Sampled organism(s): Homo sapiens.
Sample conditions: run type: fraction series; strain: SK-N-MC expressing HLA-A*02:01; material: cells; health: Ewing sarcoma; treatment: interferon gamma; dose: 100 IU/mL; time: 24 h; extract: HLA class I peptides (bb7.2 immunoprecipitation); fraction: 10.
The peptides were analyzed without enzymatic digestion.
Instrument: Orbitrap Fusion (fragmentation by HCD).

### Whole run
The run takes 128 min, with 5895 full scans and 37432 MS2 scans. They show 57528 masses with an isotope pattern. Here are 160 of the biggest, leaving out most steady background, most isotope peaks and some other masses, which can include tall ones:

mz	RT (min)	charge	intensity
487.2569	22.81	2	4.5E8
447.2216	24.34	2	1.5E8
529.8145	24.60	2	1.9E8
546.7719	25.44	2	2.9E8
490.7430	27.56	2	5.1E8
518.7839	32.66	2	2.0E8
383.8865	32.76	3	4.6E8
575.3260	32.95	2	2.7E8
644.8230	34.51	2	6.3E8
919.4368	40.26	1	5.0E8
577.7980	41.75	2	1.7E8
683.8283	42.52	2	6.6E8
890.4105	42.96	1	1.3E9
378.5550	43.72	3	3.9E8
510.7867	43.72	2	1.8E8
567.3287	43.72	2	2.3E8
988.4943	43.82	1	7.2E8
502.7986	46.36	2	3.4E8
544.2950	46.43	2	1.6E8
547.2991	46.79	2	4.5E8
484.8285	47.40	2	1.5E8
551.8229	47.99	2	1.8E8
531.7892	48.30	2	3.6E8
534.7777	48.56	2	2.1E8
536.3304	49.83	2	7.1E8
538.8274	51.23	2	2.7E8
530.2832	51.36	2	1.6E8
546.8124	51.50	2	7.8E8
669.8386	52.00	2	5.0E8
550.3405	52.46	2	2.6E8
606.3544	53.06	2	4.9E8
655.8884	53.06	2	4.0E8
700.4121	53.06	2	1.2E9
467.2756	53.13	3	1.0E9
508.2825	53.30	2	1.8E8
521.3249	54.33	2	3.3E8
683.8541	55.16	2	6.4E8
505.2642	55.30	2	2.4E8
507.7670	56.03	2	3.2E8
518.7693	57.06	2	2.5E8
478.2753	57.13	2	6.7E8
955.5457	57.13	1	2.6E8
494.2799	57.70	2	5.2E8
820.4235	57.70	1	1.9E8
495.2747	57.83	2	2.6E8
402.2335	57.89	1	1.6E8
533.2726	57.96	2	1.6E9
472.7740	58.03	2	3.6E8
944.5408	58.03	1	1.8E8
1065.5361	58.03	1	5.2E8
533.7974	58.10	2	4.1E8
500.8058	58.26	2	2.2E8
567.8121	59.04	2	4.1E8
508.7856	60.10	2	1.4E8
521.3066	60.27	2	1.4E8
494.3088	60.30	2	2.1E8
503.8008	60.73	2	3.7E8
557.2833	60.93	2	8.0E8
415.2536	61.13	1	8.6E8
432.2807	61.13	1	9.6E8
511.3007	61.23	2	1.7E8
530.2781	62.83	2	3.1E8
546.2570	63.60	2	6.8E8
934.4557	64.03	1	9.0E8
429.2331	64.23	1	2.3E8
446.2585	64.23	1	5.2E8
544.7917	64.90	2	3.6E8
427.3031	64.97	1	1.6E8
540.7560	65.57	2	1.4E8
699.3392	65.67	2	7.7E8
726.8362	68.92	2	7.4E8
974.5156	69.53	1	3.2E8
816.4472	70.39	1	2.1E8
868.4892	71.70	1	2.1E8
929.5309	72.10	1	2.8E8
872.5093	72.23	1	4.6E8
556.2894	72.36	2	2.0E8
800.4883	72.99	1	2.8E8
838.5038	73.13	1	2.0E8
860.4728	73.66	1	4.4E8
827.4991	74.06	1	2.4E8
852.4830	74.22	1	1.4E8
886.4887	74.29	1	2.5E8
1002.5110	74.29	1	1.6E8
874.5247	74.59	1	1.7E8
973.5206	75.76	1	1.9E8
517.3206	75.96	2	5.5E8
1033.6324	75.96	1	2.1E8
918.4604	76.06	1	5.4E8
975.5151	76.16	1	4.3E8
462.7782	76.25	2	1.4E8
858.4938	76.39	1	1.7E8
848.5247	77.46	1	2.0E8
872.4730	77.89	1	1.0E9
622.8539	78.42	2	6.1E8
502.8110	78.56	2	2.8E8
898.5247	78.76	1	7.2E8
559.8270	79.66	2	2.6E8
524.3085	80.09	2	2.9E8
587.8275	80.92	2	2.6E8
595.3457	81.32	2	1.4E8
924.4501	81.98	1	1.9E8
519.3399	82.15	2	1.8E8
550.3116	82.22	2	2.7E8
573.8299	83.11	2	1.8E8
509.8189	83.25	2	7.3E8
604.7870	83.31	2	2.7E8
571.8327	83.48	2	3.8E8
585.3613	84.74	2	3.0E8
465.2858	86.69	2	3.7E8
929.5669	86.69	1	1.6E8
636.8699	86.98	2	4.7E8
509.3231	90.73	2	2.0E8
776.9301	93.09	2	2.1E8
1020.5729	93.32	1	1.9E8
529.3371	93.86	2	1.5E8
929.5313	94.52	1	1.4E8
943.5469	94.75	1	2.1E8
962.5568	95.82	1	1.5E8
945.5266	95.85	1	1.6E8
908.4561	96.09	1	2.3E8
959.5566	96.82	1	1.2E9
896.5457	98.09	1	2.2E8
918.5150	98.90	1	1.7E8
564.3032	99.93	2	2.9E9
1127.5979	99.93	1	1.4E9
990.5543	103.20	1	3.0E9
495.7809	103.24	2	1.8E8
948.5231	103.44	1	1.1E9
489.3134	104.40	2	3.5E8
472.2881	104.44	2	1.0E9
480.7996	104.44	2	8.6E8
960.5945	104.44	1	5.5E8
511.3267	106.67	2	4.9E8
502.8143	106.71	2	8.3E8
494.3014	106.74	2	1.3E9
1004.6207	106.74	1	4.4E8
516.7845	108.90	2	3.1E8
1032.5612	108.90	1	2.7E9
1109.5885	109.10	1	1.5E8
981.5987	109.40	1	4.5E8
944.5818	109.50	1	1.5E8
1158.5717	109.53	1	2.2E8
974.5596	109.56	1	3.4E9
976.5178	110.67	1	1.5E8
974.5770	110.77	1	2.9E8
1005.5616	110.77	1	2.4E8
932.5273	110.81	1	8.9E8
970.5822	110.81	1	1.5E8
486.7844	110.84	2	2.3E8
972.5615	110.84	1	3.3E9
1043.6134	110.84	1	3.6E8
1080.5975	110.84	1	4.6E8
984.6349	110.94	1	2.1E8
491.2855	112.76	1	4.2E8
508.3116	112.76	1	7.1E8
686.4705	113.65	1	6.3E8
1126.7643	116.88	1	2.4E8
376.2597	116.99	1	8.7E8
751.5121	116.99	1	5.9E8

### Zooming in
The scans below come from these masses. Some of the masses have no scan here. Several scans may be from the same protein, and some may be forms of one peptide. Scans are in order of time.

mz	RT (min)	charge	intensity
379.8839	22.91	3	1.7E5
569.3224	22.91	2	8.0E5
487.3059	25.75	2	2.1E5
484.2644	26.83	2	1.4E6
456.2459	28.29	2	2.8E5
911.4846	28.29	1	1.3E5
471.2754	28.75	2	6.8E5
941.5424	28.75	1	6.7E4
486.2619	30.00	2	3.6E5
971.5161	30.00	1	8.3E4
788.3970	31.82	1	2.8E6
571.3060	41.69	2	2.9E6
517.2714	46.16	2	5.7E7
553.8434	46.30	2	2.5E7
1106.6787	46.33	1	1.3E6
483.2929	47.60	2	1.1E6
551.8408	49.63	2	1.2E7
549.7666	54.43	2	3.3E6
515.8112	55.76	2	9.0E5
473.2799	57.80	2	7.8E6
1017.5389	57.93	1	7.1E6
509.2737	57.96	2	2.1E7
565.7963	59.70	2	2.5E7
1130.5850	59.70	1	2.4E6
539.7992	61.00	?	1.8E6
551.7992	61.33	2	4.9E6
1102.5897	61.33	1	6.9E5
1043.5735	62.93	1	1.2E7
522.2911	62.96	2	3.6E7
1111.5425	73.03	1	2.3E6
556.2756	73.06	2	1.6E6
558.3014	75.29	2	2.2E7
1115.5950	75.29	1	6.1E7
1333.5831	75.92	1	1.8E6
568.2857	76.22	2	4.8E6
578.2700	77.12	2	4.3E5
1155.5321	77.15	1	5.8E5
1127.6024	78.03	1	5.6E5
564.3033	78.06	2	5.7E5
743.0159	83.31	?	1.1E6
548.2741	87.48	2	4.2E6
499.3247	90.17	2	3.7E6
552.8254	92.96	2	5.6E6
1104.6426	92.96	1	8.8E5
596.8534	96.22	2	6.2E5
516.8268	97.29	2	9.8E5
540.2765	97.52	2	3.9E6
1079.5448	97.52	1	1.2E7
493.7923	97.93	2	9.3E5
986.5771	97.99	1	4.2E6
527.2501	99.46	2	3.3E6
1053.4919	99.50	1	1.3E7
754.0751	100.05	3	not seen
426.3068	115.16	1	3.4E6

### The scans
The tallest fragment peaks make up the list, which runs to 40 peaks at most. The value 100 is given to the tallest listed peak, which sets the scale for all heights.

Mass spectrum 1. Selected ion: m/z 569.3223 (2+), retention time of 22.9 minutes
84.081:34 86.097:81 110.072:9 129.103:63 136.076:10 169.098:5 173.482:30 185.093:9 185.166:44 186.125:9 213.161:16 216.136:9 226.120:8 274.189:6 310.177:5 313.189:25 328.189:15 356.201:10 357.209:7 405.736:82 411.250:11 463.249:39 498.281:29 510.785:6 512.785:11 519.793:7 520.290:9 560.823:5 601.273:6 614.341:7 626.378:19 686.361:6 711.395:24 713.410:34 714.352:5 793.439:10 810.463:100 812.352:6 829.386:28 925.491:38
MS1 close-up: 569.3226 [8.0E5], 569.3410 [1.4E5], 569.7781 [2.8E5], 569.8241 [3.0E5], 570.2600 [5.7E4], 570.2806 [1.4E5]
Proposed peptide: IVDPSKSHRV
Probability: 0.99
Lower-ranked matches: none in contention
Source protein: Plectin (PLEC, Q15149)
Identified fragments: immonium K-NH3 84.081 | immonium L/I 86.097 | immonium H 110.072 | internal PS 185.093 | a2 185.166 | b2 213.161 | internal SK 216.136 | y2 274.189 | b3-H2O 310.177 | internal PSK 313.189 | b3 328.189 | y6++ 357.209 | y7++ 405.736 | y3 411.250 | y8++ 463.249 | y4 498.281 | b9++ 510.785 | y9++ 512.785 | y5 626.378 | y6 713.410 | y7-NH3 793.439 | y7 810.463 | y8 925.491

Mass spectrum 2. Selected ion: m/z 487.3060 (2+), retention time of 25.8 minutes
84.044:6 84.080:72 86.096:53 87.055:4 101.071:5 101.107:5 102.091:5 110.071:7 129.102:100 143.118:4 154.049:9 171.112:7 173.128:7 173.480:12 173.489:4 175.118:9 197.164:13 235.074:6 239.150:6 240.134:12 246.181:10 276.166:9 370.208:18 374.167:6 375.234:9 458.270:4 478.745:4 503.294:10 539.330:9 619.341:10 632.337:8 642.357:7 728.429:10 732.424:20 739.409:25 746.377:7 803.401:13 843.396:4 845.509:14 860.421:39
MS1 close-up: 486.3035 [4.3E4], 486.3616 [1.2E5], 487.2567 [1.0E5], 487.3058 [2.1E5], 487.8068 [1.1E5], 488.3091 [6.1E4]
Proposed peptide: KIISSAQKV
Probability: 0.99
Lower-ranked matches: none in contention
Source protein: Heat shock factor protein 2 (HSF2, Q03933)
Identified fragments: immonium Q-NH3 84.044 | immonium K-NH3 84.080 | immonium L/I 86.096 | immonium Q 101.071 | a1 101.107 | y2 246.181 | internal SSAQ 374.167 | y6 619.341 | b7 728.429 | y7 732.424 | y8 845.509

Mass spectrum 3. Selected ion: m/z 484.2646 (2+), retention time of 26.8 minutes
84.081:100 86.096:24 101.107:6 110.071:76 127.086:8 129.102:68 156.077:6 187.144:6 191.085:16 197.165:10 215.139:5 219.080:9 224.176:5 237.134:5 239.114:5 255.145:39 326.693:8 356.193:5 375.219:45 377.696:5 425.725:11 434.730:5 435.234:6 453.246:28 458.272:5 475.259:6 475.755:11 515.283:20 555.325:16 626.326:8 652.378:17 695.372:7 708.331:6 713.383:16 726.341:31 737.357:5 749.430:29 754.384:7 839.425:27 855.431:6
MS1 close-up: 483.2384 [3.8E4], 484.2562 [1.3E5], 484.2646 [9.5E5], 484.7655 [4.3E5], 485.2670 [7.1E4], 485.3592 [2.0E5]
Proposed peptide: KLGTDPTHV
Probability: 0.99
Lower-ranked matches: none in contention
Source protein: Vam6/Vps39-like protein (VPS39, Q96JC1)
Identified fragments: immonium K-NH3 84.081 | immonium L/I 86.096 | a1 101.107 | immonium H 110.071 | b2-H2O 224.176 | y2-H2O 237.134 | internal TH 239.114 | y2 255.145 | y3 356.193 | b8++ 425.725 | y4-H2O 435.234 | y4 453.246 | prec-H2O++ 475.259 | prec-NH3++ 475.755 | b5 515.283 | b7-H2O 695.372 | y7-H2O 708.331 | b7 713.383 | y7 726.341 | y8 839.425
Probable second peptide in the scan: M(ox)APPPPRSV [z=2] - b2 219.080 | y4 458.272 | y5 555.325 | y6 652.378 | y7 749.430

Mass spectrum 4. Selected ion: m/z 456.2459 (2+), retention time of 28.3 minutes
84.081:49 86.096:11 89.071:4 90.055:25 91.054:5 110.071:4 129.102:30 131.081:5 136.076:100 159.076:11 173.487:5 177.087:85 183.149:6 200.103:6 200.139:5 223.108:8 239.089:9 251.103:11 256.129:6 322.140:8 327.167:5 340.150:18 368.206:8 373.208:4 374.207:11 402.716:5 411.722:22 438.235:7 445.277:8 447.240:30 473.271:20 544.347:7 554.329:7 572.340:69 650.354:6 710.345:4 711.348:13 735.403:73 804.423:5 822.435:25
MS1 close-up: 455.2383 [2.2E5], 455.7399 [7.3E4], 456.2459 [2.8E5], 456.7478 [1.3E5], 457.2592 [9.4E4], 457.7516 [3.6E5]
Proposed peptide: KASSVVYSA
Probability: 0.99
Lower-ranked matches: none in contention
Source protein: Phosphatidylinositol 4-kinase alpha (PI4KA, P42356)
Identified fragments: immonium K-NH3 84.081 | y1 90.055 | immonium Y 136.076 | y2-H2O 159.076 | y2 177.087 | b2 200.139 | internal YS-CO 223.108 | internal YS 251.103 | y3-H2O 322.140 | y3 340.150 | b7++ 368.206 | internal SSVV 373.208 | b4 374.207 | b8-H2O++ 402.716 | b8++ 411.722 | a5 445.277 | prec-H2O++ 447.240 | b5 473.271 | a6 544.347 | b6-H2O 554.329 | b6 572.340 | b7 735.403 | b8-H2O 804.423 | b8 822.435

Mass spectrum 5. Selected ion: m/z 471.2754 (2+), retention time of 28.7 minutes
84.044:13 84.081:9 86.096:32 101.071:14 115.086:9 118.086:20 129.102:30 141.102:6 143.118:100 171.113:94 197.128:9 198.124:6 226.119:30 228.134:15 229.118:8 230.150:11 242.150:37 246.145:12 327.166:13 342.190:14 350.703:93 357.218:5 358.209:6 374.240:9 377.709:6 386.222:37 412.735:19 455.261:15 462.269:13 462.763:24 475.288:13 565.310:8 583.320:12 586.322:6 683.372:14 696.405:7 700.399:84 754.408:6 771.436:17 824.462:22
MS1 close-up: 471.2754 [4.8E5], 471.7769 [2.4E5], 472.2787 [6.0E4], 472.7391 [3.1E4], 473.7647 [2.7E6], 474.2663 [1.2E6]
Proposed peptide: GLAPQTKQV
Probability: 0.99
Lower-ranked matches: none in contention
Source protein: Ciliogenesis and planar polarity effector 1 (CPLANE1, Q9H799)
Identified fragments: immonium Q-NH3 84.044 | immonium K-NH3 84.081 | immonium L/I 86.096 | immonium Q 101.071 | y1 118.086 | a2 143.118 | b2 171.113 | internal PQ-CO 198.124 | internal PQ 226.119 | y2-H2O 228.134 | y2-NH3 229.118 | internal TK 230.150 | b3 242.150 | y2 246.145 | internal PQT 327.166 | y6-NH3++ 342.190 | y6++ 350.703 | internal QTK 358.209 | y3 374.240 | y7-NH3++ 377.709 | y7++ 386.222 | b8++ 412.735 | internal PQTK 455.261 | prec-H2O++ 462.269 | prec-NH3++ 462.763 | y4 475.288 | internal PQTKQ 583.320 | y5-NH3 586.322 | y6-NH3 683.372 | b7 696.405 | y6 700.399 | y7-NH3 754.408 | y7 771.436 | b8 824.462

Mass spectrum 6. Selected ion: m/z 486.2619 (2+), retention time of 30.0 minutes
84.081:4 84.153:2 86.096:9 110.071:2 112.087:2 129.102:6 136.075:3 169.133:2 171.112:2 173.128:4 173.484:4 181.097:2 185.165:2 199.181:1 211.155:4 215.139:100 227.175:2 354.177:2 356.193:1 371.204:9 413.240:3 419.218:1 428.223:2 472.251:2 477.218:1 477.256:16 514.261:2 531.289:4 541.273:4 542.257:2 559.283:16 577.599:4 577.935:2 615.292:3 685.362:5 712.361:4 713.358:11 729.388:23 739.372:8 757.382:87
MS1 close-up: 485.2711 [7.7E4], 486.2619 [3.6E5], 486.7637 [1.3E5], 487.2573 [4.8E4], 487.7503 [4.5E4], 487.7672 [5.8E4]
Proposed peptide: RVDTSPTPV
Probability: 0.98
Lower-ranked matches: none in contention
Source protein: NADH dehydrogenase [ubiquinone] 1 beta subcomplex subunit 8, mitochondrial (NDUFB8, O95169)
Identified fragments: immonium R-NH3 112.087 | y2 215.139 | b3-NH3 354.177 | b3 371.204 | y4 413.240 | b4 472.251 | prec-H2O++ 477.256 | a5 531.289 | b5-H2O 541.273 | b5-NH3 542.257 | b5 559.283 | a7 729.388 | b7-H2O 739.372 | b7 757.382

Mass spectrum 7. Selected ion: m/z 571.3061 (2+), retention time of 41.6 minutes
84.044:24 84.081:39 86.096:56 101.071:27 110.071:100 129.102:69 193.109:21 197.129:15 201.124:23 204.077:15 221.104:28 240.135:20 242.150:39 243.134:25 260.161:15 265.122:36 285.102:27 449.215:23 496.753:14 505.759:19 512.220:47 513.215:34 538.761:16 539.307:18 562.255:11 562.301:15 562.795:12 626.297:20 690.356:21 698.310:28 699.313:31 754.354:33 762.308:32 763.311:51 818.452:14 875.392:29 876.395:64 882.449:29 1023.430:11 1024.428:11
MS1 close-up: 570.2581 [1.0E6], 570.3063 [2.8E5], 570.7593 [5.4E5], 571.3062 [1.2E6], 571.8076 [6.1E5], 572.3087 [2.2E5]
Proposed peptide: HM(ox)LDLQKQL
Probability: 0.99
Lower-ranked matches: none in contention
Source protein: Endophilin-B2 (SH3GLB2, Q9NR46)
Identified fragments: immonium Q-NH3 84.044 | immonium K-NH3 84.081 | immonium L/I 86.096 | immonium Q 101.071 | immonium H 110.071 | b2-CH4SO 221.104 | y2-H2O 242.150 | y2-NH3 243.134 | y2 260.161 | b2 285.102 | b4-CH4SO 449.215 | b8-H2O++ 496.753 | b8++ 505.759 | b4 513.215 | prec-CH4SO++ 539.307 | prec-H2O++ 562.301 | prec-NH3++ 562.795 | b5 626.297 | b6-CH4SO 690.356 | b6 754.354 | b7-CH4SO 818.452 | b7 882.449

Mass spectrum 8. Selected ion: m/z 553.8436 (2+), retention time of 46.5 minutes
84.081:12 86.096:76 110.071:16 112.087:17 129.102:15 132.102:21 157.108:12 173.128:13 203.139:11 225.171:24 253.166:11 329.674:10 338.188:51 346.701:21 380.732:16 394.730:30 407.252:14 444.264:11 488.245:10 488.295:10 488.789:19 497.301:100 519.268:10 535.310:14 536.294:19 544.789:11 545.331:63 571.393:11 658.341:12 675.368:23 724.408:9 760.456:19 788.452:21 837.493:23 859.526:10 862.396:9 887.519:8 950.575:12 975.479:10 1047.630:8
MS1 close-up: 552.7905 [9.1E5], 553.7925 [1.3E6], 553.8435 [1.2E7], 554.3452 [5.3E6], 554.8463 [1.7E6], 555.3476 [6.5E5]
Proposed peptide: RLHERLVAI
Probability: 0.99
Lower-ranked matches: none in contention
Source protein: Plectin (PLEC, Q15149)
Identified fragments: immonium L/I 86.096 | immonium H 110.071 | immonium R-NH3 112.087 | y1 132.102 | y2 203.139 | b2-NH3 253.166 | b5-NH3++ 338.188 | b5++ 346.701 | b6-NH3++ 394.730 | b3 407.252 | b7-NH3++ 444.264 | b8++ 488.295 | b4-NH3 519.268 | b4 536.294 | prec-NH3++ 545.331 | y5 571.393 | b5-NH3 675.368 | b6-NH3 788.452 | y7 837.493 | b7-NH3 887.519 | y8 950.575

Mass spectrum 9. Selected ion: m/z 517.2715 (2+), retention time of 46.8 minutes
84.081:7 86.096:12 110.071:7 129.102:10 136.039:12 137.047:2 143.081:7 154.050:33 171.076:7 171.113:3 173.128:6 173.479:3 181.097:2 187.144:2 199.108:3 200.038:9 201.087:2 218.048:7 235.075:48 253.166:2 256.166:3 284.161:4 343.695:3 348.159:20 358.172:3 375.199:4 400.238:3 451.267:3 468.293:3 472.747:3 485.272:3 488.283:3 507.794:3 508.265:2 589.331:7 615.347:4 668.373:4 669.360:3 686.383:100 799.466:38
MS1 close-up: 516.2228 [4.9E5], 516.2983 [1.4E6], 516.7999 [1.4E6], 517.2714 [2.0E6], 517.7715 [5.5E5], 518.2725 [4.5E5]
Proposed peptide: SM(ox)LPTLREA
Probability: 0.99
Lower-ranked matches: none in contention
Source protein: Peroxisomal biogenesis factor 3 (PEX3, P56589)
Identified fragments: immonium L/I 86.096 | b2-CH4SO 171.076 | internal PT-CO 171.113 | internal PT-H2O 181.097 | internal PT 199.108 | y2-H2O 201.087 | b2 235.075 | b3-CH4SO 284.161 | y6++ 343.695 | b3 348.159 | y3-NH3 358.172 | y3 375.199 | y7++ 400.238 | internal PTLR 468.293 | b8++ 472.747 | prec-CH4SO++ 485.272 | y4 488.283 | prec-H2O++ 508.265 | y5 589.331 | y6-H2O 668.373 | y6-NH3 669.360 | y6 686.383 | y7 799.466

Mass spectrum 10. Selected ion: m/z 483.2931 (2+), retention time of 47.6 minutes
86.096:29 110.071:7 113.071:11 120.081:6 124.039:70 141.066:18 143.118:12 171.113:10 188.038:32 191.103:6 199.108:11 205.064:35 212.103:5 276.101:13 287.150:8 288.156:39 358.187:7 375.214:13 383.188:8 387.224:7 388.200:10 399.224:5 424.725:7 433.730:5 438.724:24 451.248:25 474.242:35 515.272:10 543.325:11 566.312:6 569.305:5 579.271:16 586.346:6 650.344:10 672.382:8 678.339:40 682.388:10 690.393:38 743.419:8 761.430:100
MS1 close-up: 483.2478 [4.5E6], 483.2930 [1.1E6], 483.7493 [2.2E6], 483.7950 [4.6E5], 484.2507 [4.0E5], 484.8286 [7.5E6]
Proposed peptide: GLILKDHGI
Probability: 0.90
Lower-ranked matches: none in contention
Source protein: Plectin (PLEC, Q15149)
Identified fragments: immonium L/I 86.096 | immonium H 110.071 | a2 143.118 | b2 171.113 | y4-H2O++ 212.103 | y5 569.305 | y6 682.388
Probable second peptide in the scan: GM(ox)AFRVPTA [z=2] - y2 191.103 | b2 205.064 | b3 276.101 | y3 288.156 | y4 387.224 | y5 543.325 | b5 579.271 | b6 678.339 | y6 690.393 | y7 761.430

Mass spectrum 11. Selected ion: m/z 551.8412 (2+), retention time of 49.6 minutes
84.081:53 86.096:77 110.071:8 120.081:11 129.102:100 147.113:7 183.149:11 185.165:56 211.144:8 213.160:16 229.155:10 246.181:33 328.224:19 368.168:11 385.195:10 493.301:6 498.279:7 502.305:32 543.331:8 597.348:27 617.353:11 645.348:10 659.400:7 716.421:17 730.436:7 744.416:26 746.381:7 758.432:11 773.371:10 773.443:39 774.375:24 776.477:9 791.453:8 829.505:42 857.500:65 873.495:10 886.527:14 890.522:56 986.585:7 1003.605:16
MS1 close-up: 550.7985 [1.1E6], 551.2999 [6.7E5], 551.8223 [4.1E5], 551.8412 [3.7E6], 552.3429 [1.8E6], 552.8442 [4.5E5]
Proposed peptide: VLNNRFIKV
Probability: 0.99
Lower-ranked matches: none in contention
Source protein: RNA-binding protein 26 (RBM26, Q5T8P6)
Identified fragments: immonium K-NH3 84.081 | immonium L/I 86.096 | immonium F 120.081 | a2 185.165 | b2 213.160 | y2-NH3 229.155 | y2 246.181 | internal NNR 385.195 | b8++ 493.301 | internal LNNR 498.279 | y8++ 502.305 | prec-NH3++ 543.331 | b5 597.348 | a6 716.421 | b6 744.416 | y6 776.477 | a7 829.505 | b7 857.500 | y7-NH3 873.495 | y7 890.522 | y8-NH3 986.585 | y8 1003.605

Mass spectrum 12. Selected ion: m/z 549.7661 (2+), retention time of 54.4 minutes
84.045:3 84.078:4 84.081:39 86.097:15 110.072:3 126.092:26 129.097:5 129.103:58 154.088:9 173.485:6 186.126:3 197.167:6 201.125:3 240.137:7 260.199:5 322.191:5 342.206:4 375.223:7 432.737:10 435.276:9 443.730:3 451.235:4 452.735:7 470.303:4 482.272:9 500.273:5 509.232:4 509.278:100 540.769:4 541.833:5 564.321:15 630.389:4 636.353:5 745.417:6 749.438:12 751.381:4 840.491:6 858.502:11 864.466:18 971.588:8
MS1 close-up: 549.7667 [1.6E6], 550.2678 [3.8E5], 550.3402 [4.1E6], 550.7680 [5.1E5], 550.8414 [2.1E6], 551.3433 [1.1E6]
Proposed peptide: no confident match

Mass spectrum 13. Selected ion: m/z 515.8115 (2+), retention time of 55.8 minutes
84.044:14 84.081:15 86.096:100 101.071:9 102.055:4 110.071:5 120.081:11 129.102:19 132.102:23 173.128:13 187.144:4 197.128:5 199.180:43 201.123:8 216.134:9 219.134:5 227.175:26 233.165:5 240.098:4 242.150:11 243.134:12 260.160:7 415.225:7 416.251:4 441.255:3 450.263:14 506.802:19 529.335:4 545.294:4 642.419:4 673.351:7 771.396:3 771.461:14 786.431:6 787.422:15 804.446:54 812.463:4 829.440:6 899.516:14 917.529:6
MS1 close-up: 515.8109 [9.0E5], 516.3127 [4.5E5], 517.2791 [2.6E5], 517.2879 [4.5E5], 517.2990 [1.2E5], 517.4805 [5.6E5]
Proposed peptide: LLSKSIEQL
Probability: 0.99
Lower-ranked matches: none in contention
Source protein: Histone deacetylase 9 (HDAC9, Q9UKV0)
Identified fragments: immonium E-H2O 84.044 | immonium K-NH3 84.081 | immonium L/I 86.096 | immonium Q 101.071 | immonium E 102.055 | y1 132.102 | internal LS-CO 173.128 | a2 199.180 | internal LS 201.123 | internal SK 216.134 | b2 227.175 | y2-H2O 242.150 | y2-NH3 243.134 | y2 260.160 | internal LSKS 416.251 | b8-H2O++ 441.255 | b8++ 450.263 | prec-H2O++ 506.802 | b5 529.335 | b6 642.419 | b7 771.461 | y7-H2O 786.431 | y7-NH3 787.422 | y7 804.446 | b8 899.516 | y8 917.529

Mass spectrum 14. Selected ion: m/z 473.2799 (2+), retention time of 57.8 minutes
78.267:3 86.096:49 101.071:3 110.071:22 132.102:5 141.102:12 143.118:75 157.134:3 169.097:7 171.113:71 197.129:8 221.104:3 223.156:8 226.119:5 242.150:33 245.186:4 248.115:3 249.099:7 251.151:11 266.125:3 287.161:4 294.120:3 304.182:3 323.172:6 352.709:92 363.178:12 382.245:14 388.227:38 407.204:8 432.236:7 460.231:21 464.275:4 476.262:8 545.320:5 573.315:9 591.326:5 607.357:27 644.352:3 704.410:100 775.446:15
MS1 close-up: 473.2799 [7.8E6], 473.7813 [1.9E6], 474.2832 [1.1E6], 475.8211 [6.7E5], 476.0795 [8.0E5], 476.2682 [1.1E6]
Proposed peptide: GLAPPQHLI
Probability: 0.99
Lower-ranked matches: none in contention
Source protein: Cellular tumor antigen p53 (TP53, P04637)
Identified fragments: immonium L/I 86.096 | immonium Q 101.071 | immonium H 110.071 | y1 132.102 | internal AP-CO 141.102 | a2 143.118 | internal AP 169.097 | b2 171.113 | internal HL-CO 223.156 | internal PQ 226.119 | b3 242.150 | y2 245.186 | internal HL 251.151 | internal QH 266.125 | y5++ 304.182 | internal PPQ 323.172 | y6++ 352.709 | internal PQH 363.178 | y3 382.245 | y7++ 388.227 | internal PPQH 460.231 | prec-H2O++ 464.275 | internal PQHL 476.262 | internal PPQHL 573.315 | y5 607.357 | y6 704.410 | y7 775.446

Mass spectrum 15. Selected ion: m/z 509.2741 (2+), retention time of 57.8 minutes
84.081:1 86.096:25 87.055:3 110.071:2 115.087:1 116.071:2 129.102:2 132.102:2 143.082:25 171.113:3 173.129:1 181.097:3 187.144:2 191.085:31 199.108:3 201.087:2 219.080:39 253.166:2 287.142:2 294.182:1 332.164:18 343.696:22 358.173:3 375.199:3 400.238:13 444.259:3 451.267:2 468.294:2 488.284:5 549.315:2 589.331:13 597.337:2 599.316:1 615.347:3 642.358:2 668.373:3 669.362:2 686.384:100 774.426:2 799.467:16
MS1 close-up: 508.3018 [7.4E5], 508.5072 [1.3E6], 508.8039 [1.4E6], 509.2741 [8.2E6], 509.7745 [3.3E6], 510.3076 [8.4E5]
Against scan 9, this peptide measures about 15.99 Da lighter. Shared peaks include that scan's y3, y4, y5, y6, y6++, y7 and y7++. Moved by the same mass: that scan's b2 to 219.080, b3 to 332.164.
Proposed peptide: SMLPTLREA
Probability: 0.99
Lower-ranked matches: none in contention
Source protein: Peroxisomal biogenesis factor 3 (PEX3, P56589)
Identified fragments: immonium L/I 86.096 | internal PT-CO 171.113 | internal PT-H2O 181.097 | a2 191.085 | internal PT 199.108 | y2-H2O 201.087 | b2 219.080 | b3 332.164 | y6++ 343.696 | y3-NH3 358.173 | y3 375.199 | y7++ 400.238 | internal PTLR 468.294 | y4 488.284 | y5 589.331 | internal PTLRE 597.337 | y6-H2O 668.373 | y6-NH3 669.362 | y6 686.384 | y7 799.467

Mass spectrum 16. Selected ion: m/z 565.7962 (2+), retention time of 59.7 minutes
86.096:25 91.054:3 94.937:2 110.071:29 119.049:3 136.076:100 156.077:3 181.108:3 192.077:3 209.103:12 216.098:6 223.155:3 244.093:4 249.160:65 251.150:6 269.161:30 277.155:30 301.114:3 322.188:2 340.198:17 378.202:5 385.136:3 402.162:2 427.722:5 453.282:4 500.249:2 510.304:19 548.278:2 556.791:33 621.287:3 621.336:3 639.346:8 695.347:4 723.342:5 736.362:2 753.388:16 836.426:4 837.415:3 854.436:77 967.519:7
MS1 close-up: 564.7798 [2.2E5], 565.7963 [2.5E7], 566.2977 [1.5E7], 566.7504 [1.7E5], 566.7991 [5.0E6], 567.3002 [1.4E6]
Proposed peptide: YLTNEGIAHL
Probability: 0.99
Lower-ranked matches: none in contention
Source protein: Plectin (PLEC, Q15149)
Identified fragments: immonium L/I 86.096 | immonium H 110.071 | immonium Y 136.076 | internal AH-CO 181.108 | internal AH 209.103 | internal TN 216.098 | internal NE 244.093 | a2 249.160 | y2-H2O 251.150 | y2 269.161 | b2 277.155 | internal NEG 301.114 | y3-H2O 322.188 | y3 340.198 | b3 378.202 | internal TNEG 402.162 | y8++ 427.722 | y4 453.282 | b9++ 500.249 | y5 510.304 | prec-H2O++ 556.791 | b5 621.287 | y6-H2O 621.336 | y6 639.346 | y7-NH3 736.362 | y7 753.388 | y8-H2O 836.426 | y8-NH3 837.415 | y8 854.436 | y9 967.519

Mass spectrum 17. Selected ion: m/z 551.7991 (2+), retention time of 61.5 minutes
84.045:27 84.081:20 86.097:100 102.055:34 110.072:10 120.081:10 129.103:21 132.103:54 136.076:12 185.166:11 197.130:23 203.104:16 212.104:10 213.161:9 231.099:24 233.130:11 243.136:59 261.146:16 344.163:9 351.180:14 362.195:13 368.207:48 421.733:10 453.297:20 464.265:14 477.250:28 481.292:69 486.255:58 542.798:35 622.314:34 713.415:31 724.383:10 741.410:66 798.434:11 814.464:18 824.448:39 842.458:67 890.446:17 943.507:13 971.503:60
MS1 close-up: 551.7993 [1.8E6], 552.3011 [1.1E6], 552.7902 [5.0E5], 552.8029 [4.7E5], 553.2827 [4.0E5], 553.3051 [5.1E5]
Proposed peptide: NPRIPYTEL
Probability: 0.99
Lower-ranked matches: none in contention
Source protein: Histone acetyltransferase KAT2A (KAT2A, Q92830)
Identified fragments: immonium E-H2O 84.045 | immonium L/I 86.097 | immonium E 102.055 | y1 132.103 | immonium Y 136.076 | internal TE-CO 203.104 | b2 212.104 | internal TE 231.099 | y2-H2O 243.136 | y2 261.146 | b3-NH3 351.180 | y3 362.195 | b3 368.207 | b7++ 421.733 | a4 453.297 | b4-NH3 464.265 | b8-H2O++ 477.250 | b4 481.292 | b8++ 486.255 | prec-H2O++ 542.798 | y5 622.314 | a6 713.415 | b6-NH3 724.383 | b6 741.410 | a7 814.464 | b7-H2O 824.448 | b7 842.458 | a8 943.507 | b8 971.503

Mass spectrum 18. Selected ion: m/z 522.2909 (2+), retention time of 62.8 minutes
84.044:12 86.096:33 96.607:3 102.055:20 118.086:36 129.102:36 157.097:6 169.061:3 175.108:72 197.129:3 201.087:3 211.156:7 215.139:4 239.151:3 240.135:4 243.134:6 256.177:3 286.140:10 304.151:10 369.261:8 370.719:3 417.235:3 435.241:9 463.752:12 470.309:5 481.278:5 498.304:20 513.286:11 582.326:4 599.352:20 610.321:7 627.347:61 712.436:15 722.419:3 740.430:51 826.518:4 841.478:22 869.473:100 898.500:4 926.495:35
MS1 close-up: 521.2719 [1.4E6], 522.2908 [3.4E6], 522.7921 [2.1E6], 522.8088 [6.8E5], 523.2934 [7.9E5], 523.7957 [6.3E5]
Proposed peptide: RVLEELEGV
Probability: 0.99
Lower-ranked matches: none in contention
Source protein: Phosphatidylinositol 4-kinase alpha (PI4KA, P42356)
Identified fragments: immonium E-H2O 84.044 | immonium L/I 86.096 | immonium E 102.055 | y1 118.086 | y2-H2O 157.097 | y2 175.108 | internal LE-CO 215.139 | b2-NH3 239.151 | internal LE 243.134 | b2 256.177 | y3-H2O 286.140 | y3 304.151 | b3 369.261 | b6++ 370.719 | y4 417.235 | b7++ 435.241 | b8++ 463.752 | a4 470.309 | b4-NH3 481.278 | b4 498.304 | prec-H2O++ 513.286 | a5 599.352 | b5-NH3 610.321 | b5 627.347 | a6 712.436 | b6-H2O 722.419 | b6 740.430 | a7 841.478 | b7 869.473 | a8 898.500 | b8 926.495

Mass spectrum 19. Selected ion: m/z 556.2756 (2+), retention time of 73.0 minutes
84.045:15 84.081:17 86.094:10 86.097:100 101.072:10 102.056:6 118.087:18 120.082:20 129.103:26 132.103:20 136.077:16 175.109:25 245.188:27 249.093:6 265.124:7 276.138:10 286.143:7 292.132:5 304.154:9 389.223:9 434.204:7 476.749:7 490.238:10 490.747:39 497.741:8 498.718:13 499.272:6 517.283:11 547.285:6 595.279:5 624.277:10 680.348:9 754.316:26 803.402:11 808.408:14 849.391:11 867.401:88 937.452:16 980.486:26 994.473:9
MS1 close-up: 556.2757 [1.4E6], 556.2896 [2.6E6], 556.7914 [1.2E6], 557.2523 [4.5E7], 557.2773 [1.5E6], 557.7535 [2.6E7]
Proposed peptide: QLFQYQEGV
Probability: 0.99
Lower-ranked matches: none in contention
Source protein: Pre-mRNA cleavage complex 2 protein Pcf11 (PCF11, O94913)
Identified fragments: immonium E-H2O 84.045 | immonium L/I 86.097 | a1 101.072 | immonium E 102.056 | y1 118.087 | immonium F 120.082 | immonium Y 136.077 | y2 175.109 | internal FQ 276.138 | y3-H2O 286.143 | internal QY 292.132 | y3 304.154 | b3 389.223 | b4-H2O 499.272 | b4 517.283 | y5 595.279 | b5 680.348 | b6 808.408 | b7 937.452 | b8 994.473

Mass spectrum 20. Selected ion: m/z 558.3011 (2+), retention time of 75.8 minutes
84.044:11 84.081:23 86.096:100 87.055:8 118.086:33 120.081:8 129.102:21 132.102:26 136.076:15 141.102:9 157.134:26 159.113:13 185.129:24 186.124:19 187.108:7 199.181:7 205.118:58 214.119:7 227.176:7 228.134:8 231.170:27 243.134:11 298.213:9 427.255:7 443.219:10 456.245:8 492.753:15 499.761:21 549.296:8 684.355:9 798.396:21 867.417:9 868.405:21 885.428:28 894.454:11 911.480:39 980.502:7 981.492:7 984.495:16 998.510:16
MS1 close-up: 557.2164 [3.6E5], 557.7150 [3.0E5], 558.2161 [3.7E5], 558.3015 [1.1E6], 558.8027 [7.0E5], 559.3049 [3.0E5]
Proposed peptide: ALLEEQNLSV
Probability: 0.99
Lower-ranked matches: none in contention
Source protein: Zinc finger HIT domain-containing protein 1 (ZNHIT1, O43257)
Identified fragments: immonium E-H2O 84.044 | immonium L/I 86.096 | immonium N 87.055 | y1 118.086 | a2 157.134 | b2 185.129 | y2-H2O 187.108 | internal LL-CO 199.181 | y2 205.118 | internal LL 227.176 | internal NL 228.134 | internal LE 243.134 | b3 298.213 | b4 427.255 | prec-H2O++ 549.296 | b6 684.355 | b7 798.396 | b8-NH3 894.454 | b8 911.480 | b9-H2O 980.502 | b9-NH3 981.492 | b9 998.510

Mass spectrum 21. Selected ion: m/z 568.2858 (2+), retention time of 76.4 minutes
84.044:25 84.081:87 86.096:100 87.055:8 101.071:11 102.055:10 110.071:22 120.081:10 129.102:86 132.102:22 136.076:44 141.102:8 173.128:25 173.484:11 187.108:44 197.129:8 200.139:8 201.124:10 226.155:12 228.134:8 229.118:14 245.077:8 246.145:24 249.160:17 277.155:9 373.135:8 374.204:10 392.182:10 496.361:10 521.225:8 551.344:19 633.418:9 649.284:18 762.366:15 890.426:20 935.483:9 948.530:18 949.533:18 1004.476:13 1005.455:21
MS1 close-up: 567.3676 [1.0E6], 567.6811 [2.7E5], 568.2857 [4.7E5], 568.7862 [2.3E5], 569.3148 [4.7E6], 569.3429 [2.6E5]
Proposed peptide: YLDEQLQNL
Probability: 0.99
Lower-ranked matches: none in contention
Source protein: Serine/threonine-protein kinase Nek11 (NEK11, Q8NG66)
Identified fragments: immonium E-H2O 84.044 | immonium L/I 86.096 | immonium N 87.055 | immonium Q 101.071 | immonium E 102.055 | y1 132.102 | immonium Y 136.076 | y2-H2O 228.134 | y2-NH3 229.118 | y2 246.145 | a2 249.160 | b2 277.155 | internal DEQ 373.135 | y3 374.204 | b3 392.182 | b4 521.225 | b5 649.284 | b6 762.366 | b7 890.426 | b8 1004.476

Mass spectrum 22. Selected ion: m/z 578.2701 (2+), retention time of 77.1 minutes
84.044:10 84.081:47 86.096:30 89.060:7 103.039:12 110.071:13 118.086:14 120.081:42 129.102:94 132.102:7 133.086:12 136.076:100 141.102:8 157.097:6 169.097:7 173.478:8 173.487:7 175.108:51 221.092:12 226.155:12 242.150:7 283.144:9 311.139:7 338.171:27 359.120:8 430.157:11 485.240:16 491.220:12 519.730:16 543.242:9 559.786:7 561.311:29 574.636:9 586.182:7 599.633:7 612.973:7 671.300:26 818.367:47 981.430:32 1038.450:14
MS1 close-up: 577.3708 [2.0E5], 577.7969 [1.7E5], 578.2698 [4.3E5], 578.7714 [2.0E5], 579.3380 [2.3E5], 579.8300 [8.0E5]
Proposed peptide: IQDDAGAFYGV
Probability: 0.99
Lower-ranked matches: none in contention
Source protein: Transcriptional enhancer factor TEF-1 (TEAD1, P28347)
Identified fragments: immonium Q-NH3 84.044 | immonium L/I 86.096 | y1 118.086 | immonium F 120.081 | immonium Y 136.076 | y2-H2O 157.097 | y2 175.108 | internal YG 221.092 | b2 242.150 | internal FY-CO 283.144 | internal FY 311.139 | y3 338.171 | internal QDD 359.120 | internal QDDA 430.157 | y4 485.240 | b5 543.242 | b7 671.300 | b8 818.367 | b9 981.430 | b10 1038.450

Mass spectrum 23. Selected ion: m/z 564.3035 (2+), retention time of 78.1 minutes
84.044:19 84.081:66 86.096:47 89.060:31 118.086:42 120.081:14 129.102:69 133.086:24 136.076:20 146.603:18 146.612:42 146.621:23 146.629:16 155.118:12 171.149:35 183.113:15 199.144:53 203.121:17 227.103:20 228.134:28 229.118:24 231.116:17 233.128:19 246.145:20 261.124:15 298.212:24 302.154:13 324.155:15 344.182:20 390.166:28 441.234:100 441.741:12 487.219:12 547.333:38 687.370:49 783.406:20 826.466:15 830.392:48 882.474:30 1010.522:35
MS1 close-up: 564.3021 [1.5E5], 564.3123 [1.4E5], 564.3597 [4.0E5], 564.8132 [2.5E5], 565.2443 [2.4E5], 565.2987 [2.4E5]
Proposed peptide: VVVPYEPPEV
Probability: 0.99
Lower-ranked matches: none in contention
Source protein: Cellular tumor antigen p53 (TP53, P04637)
Identified fragments: immonium E-H2O 84.044 | y1 118.086 | immonium Y 136.076 | a2 171.149 | b2 199.144 | y2-H2O 229.118 | b3 298.212 | internal EPP 324.155 | y3 344.182 | internal PYE 390.166 | y4 441.234 | internal PYEP 487.219 | b6 687.370 | y7 830.392 | b9 1010.522

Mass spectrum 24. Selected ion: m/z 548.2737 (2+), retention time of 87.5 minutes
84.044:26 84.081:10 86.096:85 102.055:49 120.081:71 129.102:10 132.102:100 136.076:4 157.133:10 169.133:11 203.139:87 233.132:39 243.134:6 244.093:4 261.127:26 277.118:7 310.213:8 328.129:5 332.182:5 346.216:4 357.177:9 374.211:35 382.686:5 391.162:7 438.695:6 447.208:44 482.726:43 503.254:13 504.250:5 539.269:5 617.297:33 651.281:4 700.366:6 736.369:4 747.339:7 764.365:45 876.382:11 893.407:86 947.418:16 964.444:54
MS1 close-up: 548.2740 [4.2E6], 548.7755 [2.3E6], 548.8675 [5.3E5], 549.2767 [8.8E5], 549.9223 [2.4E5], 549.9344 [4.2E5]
Proposed peptide: M(ox)IIENFEAL
Probability: 0.99
Lower-ranked matches: none in contention
Source protein: RNA-binding protein 26 (RBM26, Q5T8P6)
Identified fragments: immonium E-H2O 84.044 | immonium L/I 86.096 | immonium E 102.055 | immonium F 120.081 | y1 132.102 | y2 203.139 | a2 233.132 | internal IE 243.134 | internal EN 244.093 | b2 261.127 | internal FE 277.118 | b3-CH4SO 310.213 | y3 332.182 | a3 346.216 | internal IEN 357.177 | b3 374.211 | internal ENF 391.162 | b4 503.254 | prec-H2O++ 539.269 | b5 617.297 | b6-CH4SO 700.366 | a6 736.369 | b6-NH3 747.339 | b6 764.365 | b7-NH3 876.382 | b7 893.407 | b8-NH3 947.418 | b8 964.444

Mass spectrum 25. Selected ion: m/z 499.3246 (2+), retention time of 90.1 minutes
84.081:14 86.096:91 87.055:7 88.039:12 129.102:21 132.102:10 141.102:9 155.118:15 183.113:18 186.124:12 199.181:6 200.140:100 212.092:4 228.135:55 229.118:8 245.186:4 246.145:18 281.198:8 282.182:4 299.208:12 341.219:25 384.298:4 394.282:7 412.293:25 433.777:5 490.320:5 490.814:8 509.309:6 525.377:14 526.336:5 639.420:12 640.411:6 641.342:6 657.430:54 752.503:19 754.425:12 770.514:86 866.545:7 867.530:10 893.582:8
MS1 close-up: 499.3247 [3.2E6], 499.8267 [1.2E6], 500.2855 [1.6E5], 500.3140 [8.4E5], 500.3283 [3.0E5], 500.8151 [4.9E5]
Proposed peptide: NLLGKLINI
Probability: 0.99
Lower-ranked matches: none in contention
Source protein: Transmembrane and coiled-coil domains protein 1 (TMCC1, O94876)
Identified fragments: immonium K-NH3 84.081 | immonium L/I 86.096 | a1 87.055 | y1 132.102 | internal GK 186.124 | a2 200.140 | b2 228.135 | y2-NH3 229.118 | y2 246.145 | internal LGK 299.208 | b3 341.219 | internal LLGK 412.293 | b8++ 433.777 | prec-H2O++ 490.320 | prec-NH3++ 490.814 | b5-NH3 509.309 | b5 526.336 | b6 639.420 | y6 657.430 | b7 752.503 | y7 770.514 | b8 866.545

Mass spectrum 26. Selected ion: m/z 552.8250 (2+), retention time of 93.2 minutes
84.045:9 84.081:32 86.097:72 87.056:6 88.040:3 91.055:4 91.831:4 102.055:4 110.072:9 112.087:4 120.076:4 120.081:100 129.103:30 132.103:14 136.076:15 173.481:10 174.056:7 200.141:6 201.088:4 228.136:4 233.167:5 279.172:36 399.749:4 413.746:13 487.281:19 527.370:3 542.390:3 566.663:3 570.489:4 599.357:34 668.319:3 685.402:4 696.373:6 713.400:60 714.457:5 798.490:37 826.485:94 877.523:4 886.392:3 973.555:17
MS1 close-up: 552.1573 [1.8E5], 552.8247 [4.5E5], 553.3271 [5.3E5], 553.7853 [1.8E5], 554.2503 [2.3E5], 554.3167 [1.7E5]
Proposed peptide: RLTLDNIFL
Probability: 0.95
Lower-ranked matches: none in contention
Source protein: Intermembrane lipid transfer protein VPS13B (VPS13B, Q7Z7G8)
Identified fragments: immonium L/I 86.097 | immonium N 87.056 | immonium D 88.040 | immonium R-NH3 112.087 | immonium F 120.081 | y1 132.103 | internal NI-CO 200.141 | internal NI 228.136 | y2 279.172 | b7++ 413.746 | b8++ 487.281 | b5 599.357 | a6 685.402 | b6-NH3 696.373 | b6 713.400 | a7 798.490 | b7 826.485 | b8 973.555

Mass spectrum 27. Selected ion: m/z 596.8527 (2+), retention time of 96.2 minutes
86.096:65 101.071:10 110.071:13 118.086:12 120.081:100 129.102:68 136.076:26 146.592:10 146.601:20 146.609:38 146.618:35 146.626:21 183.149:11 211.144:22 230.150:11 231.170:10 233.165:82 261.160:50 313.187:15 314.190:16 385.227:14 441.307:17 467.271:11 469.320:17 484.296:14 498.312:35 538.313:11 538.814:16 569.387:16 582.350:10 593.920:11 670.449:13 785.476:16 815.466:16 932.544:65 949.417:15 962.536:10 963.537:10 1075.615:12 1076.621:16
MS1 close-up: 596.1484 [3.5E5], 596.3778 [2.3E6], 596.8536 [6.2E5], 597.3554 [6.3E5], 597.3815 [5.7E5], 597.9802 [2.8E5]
Proposed peptide: FLFDTKPLIV
Probability: 0.99
Lower-ranked matches: none in contention
Source protein: Calnexin (CANX, P27824)
Identified fragments: immonium L/I 86.096 | y1 118.086 | immonium F 120.081 | internal PL-CO 183.149 | internal PL 211.144 | internal TK 230.150 | y2 231.170 | a2 233.165 | b2 261.160 | y4 441.307 | b9++ 538.313 | y6 670.449 | y7 785.476 | y8 932.544 | b8 962.536 | b8 M+1 963.537 | b9 1075.615 | b9 M+1 1076.621

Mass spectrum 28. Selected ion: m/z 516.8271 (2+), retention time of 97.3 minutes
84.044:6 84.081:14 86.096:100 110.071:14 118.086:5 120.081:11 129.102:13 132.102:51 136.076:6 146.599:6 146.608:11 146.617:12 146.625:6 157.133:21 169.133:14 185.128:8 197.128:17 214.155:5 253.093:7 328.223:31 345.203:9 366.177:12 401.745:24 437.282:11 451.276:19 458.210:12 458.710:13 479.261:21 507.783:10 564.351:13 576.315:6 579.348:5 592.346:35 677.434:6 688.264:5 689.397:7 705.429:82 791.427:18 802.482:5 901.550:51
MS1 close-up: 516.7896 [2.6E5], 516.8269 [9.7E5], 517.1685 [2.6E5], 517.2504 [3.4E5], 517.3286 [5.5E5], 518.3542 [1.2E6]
Proposed peptide: LLDHLLPVI
Probability: 0.99
Lower-ranked matches: none in contention
Source protein: Intermembrane lipid transfer protein VPS13B (VPS13B, Q7Z7G8)
Identified fragments: immonium L/I 86.096 | immonium H 110.071 | y1 132.102 | internal PV-CO 169.133 | internal PV 197.128 | internal DH 253.093 | y3 328.223 | internal LDH 366.177 | b7++ 401.745 | b8++ 451.276 | b4 479.261 | a5 564.351 | b5 592.346 | a6 677.434 | b6 705.429 | b7 802.482 | b8 901.550

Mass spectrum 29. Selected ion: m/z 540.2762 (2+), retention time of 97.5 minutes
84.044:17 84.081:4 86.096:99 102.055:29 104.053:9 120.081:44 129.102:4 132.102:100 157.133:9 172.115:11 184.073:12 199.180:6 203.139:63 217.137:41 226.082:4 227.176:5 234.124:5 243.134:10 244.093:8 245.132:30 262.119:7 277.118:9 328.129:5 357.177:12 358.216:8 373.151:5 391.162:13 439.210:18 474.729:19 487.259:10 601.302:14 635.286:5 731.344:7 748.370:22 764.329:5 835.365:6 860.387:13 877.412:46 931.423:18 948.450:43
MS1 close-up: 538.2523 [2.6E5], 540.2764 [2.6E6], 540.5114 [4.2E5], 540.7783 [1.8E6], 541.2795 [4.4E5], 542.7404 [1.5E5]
Relative to scan 24, this peptide measures about 15.99 Da lighter. Shared peaks include scan 24's y1 and y2. Moved by the same mass: scan 24's b2 to 245.132, b3 to 358.216, b4 to 487.259, b5 to 601.302, b6 to 748.370.
Proposed peptide: MIIENFEAL
Probability: 0.99
Lower-ranked matches: none in contention
Source protein: RNA-binding protein 26 (RBM26, Q5T8P6)
Identified fragments: immonium E-H2O 84.044 | immonium L/I 86.096 | immonium E 102.055 | immonium M 104.053 | immonium F 120.081 | y1 132.102 | internal II-CO 199.180 | y2 203.139 | a2 217.137 | internal EN-H2O 226.082 | internal II 227.176 | internal NF-CO 234.124 | internal IE 243.134 | internal EN 244.093 | b2 245.132 | internal NF 262.119 | internal FE 277.118 | internal IEN 357.177 | b3 358.216 | internal ENF-H2O 373.151 | internal ENF 391.162 | b4 487.259 | b5 601.302 | b6-NH3 731.344 | b6 748.370 | b7-NH3 860.387 | b7 877.412 | b8-NH3 931.423 | b8 948.450

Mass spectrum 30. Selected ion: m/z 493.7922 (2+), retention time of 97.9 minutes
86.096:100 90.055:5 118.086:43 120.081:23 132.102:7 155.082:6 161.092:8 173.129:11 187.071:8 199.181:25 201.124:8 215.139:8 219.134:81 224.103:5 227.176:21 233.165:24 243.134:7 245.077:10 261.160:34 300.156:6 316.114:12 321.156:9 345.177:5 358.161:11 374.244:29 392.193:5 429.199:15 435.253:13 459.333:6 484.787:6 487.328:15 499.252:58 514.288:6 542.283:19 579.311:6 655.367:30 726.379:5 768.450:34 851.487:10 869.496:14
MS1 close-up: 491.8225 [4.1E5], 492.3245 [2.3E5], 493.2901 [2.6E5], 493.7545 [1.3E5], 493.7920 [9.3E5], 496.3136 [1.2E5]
Proposed peptide: LLADELITV
Probability: 0.99
Lower-ranked matches: none in contention
Source protein: Endophilin-B2 (SH3GLB2, Q9NR46)
Identified fragments: immonium L/I 86.096 | y1 118.086 | internal AD 187.071 | a2 199.181 | y2-H2O 201.124 | internal IT 215.139 | y2 219.134 | b2 227.176 | internal EL 243.134 | internal DE 245.077 | internal LAD 300.156 | internal ADE 316.114 | internal DEL 358.161 | internal LADE 429.199 | prec-H2O++ 484.787 | a5 514.288 | b5 542.283 | b6 655.367 | b7 768.450 | b8-H2O 851.487 | b8 869.496

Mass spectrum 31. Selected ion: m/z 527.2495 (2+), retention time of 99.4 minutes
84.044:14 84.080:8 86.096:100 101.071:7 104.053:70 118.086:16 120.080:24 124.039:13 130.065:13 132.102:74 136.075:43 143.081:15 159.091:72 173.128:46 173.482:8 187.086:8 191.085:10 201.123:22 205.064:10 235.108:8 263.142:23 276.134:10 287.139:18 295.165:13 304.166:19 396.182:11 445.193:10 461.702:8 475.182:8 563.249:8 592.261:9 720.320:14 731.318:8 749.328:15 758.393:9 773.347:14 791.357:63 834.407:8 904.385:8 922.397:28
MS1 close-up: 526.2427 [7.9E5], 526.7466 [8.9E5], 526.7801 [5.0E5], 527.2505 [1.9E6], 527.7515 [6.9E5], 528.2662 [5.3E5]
Proposed peptide: SLEDFQAML
Probability: 0.99
Lower-ranked matches: none in contention
Source protein: Heat shock factor protein 2 (HSF2, Q03933)
Identified fragments: immonium E-H2O 84.044 | immonium L/I 86.096 | immonium Q 101.071 | immonium M 104.053 | immonium F 120.080 | y1 132.102 | a2 173.128 | b2 201.123 | y2 263.142 | internal FQ 276.134 | b4 445.193 | b5 592.261 | b6 720.320 | b7-H2O 773.347 | b7 791.357 | b8-H2O 904.385 | b8 922.397

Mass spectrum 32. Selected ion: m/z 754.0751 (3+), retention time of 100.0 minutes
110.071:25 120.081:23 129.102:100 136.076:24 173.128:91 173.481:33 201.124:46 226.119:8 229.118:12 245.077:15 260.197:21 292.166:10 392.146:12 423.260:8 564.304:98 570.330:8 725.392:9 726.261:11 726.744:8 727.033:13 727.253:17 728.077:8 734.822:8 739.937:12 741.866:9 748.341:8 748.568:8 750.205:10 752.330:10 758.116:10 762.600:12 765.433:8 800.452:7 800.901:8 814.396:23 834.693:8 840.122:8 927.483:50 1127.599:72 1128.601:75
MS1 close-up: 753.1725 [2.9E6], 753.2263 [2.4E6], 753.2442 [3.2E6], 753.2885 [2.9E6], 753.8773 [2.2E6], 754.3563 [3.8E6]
Proposed peptide: no confident match

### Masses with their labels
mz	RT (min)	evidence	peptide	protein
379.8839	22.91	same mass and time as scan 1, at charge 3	IVDPSKSHRV	PLEC
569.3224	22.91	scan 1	IVDPSKSHRV	PLEC
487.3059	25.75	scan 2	KIISSAQKV	HSF2
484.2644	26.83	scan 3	KLGTDPTHV	VPS39
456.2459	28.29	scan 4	KASSVVYSA	PI4KA
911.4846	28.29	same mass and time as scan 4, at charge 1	KASSVVYSA	PI4KA
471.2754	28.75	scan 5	GLAPQTKQV	CPLANE1
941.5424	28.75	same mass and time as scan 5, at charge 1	GLAPQTKQV	CPLANE1
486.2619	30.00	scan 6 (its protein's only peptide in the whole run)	RVDTSPTPV	NDUFB8 (rests on one peptide)
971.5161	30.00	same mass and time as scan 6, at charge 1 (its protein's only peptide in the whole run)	RVDTSPTPV	NDUFB8 (rests on one peptide)
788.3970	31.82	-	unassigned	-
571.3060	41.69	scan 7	HM(ox)LDLQKQL	SH3GLB2
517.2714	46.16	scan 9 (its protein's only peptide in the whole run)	SM(ox)LPTLREA	PEX3 (rests on one peptide)
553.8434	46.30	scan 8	RLHERLVAI	PLEC
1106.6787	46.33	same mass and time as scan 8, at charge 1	RLHERLVAI	PLEC
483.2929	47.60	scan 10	GLILKDHGI	PLEC
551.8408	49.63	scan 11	VLNNRFIKV	RBM26
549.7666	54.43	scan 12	unassigned	-
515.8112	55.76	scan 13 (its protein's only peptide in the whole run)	LLSKSIEQL	HDAC9 (rests on one peptide)
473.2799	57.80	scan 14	GLAPPQHLI	TP53
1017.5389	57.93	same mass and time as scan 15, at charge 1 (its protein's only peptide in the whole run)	SMLPTLREA	PEX3 (rests on one peptide)
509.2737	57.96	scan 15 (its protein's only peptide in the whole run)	SMLPTLREA	PEX3 (rests on one peptide)
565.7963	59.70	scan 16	YLTNEGIAHL	PLEC
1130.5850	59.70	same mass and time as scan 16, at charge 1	YLTNEGIAHL	PLEC
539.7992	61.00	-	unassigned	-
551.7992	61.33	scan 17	NPRIPYTEL	KAT2A
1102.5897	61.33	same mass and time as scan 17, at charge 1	NPRIPYTEL	KAT2A
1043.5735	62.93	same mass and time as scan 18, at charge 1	RVLEELEGV	PI4KA
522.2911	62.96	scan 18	RVLEELEGV	PI4KA
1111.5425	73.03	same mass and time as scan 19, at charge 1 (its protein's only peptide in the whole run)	QLFQYQEGV	PCF11 (rests on one peptide)
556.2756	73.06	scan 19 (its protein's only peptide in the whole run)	QLFQYQEGV	PCF11 (rests on one peptide)
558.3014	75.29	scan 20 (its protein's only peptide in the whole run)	ALLEEQNLSV	ZNHIT1 (rests on one peptide)
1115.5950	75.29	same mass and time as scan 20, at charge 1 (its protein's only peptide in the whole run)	ALLEEQNLSV	ZNHIT1 (rests on one peptide)
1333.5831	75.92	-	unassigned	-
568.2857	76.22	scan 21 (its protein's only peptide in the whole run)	YLDEQLQNL	NEK11 (rests on one peptide)
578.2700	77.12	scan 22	IQDDAGAFYGV	TEAD1
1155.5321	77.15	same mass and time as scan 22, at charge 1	IQDDAGAFYGV	TEAD1
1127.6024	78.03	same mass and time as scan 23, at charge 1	VVVPYEPPEV	TP53
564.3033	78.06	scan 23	VVVPYEPPEV	TP53
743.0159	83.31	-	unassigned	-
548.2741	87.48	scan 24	M(ox)IIENFEAL	RBM26
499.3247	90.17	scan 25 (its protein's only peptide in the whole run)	NLLGKLINI	TMCC1 (rests on one peptide)
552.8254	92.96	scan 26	RLTLDNIFL	VPS13B
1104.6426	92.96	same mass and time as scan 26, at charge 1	RLTLDNIFL	VPS13B
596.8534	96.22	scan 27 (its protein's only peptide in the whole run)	FLFDTKPLIV	CANX (rests on one peptide)
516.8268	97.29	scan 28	LLDHLLPVI	VPS13B
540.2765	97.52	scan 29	MIIENFEAL	RBM26
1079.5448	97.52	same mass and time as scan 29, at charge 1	MIIENFEAL	RBM26
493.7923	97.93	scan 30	LLADELITV	SH3GLB2
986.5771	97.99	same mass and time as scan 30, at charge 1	LLADELITV	SH3GLB2
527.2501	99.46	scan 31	SLEDFQAML	HSF2
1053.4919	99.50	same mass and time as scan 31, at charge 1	SLEDFQAML	HSF2
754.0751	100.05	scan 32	unassigned	-
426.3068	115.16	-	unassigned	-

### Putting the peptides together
- Scans 1, 8, 10 and 16: 4 peptides of Plectin (PLEC, Q15149). These scans cover residues 73-82, 613-621, 3280-3289 and 4169-4177 of its 4684 residues.
- Scans 2 and 31: 2 peptides of Heat shock factor protein 2 (HSF2, Q03933). These scans cover residues 128-136 and 370-378 of its 536 residues.
- Scans 4 and 18: 2 peptides of Phosphatidylinositol 4-kinase alpha (PI4KA, P42356). These scans cover residues 218-226 and 685-693 of its 2102 residues.
- Scans 7 and 30: 2 peptides of Endophilin-B2 (SH3GLB2, Q9NR46). These scans cover residues 270-278 and 356-364 of its 395 residues.
- Scans 11, 24 and 29: 2 peptides of RNA-binding protein 26 (RBM26, Q5T8P6). These scans cover residues 5-13 and 593-601 of its 1007 residues.
- Scans 14 and 23: 2 peptides of Cellular tumor antigen p53 (TP53, P04637). These scans cover residues 187-195 and 216-225 of its 393 residues.
- Scans 26 and 28: 2 peptides of Intermembrane lipid transfer protein VPS13B (VPS13B, Q7Z7G8). These scans cover residues 659-667 and 3413-3421 of its 4022 residues.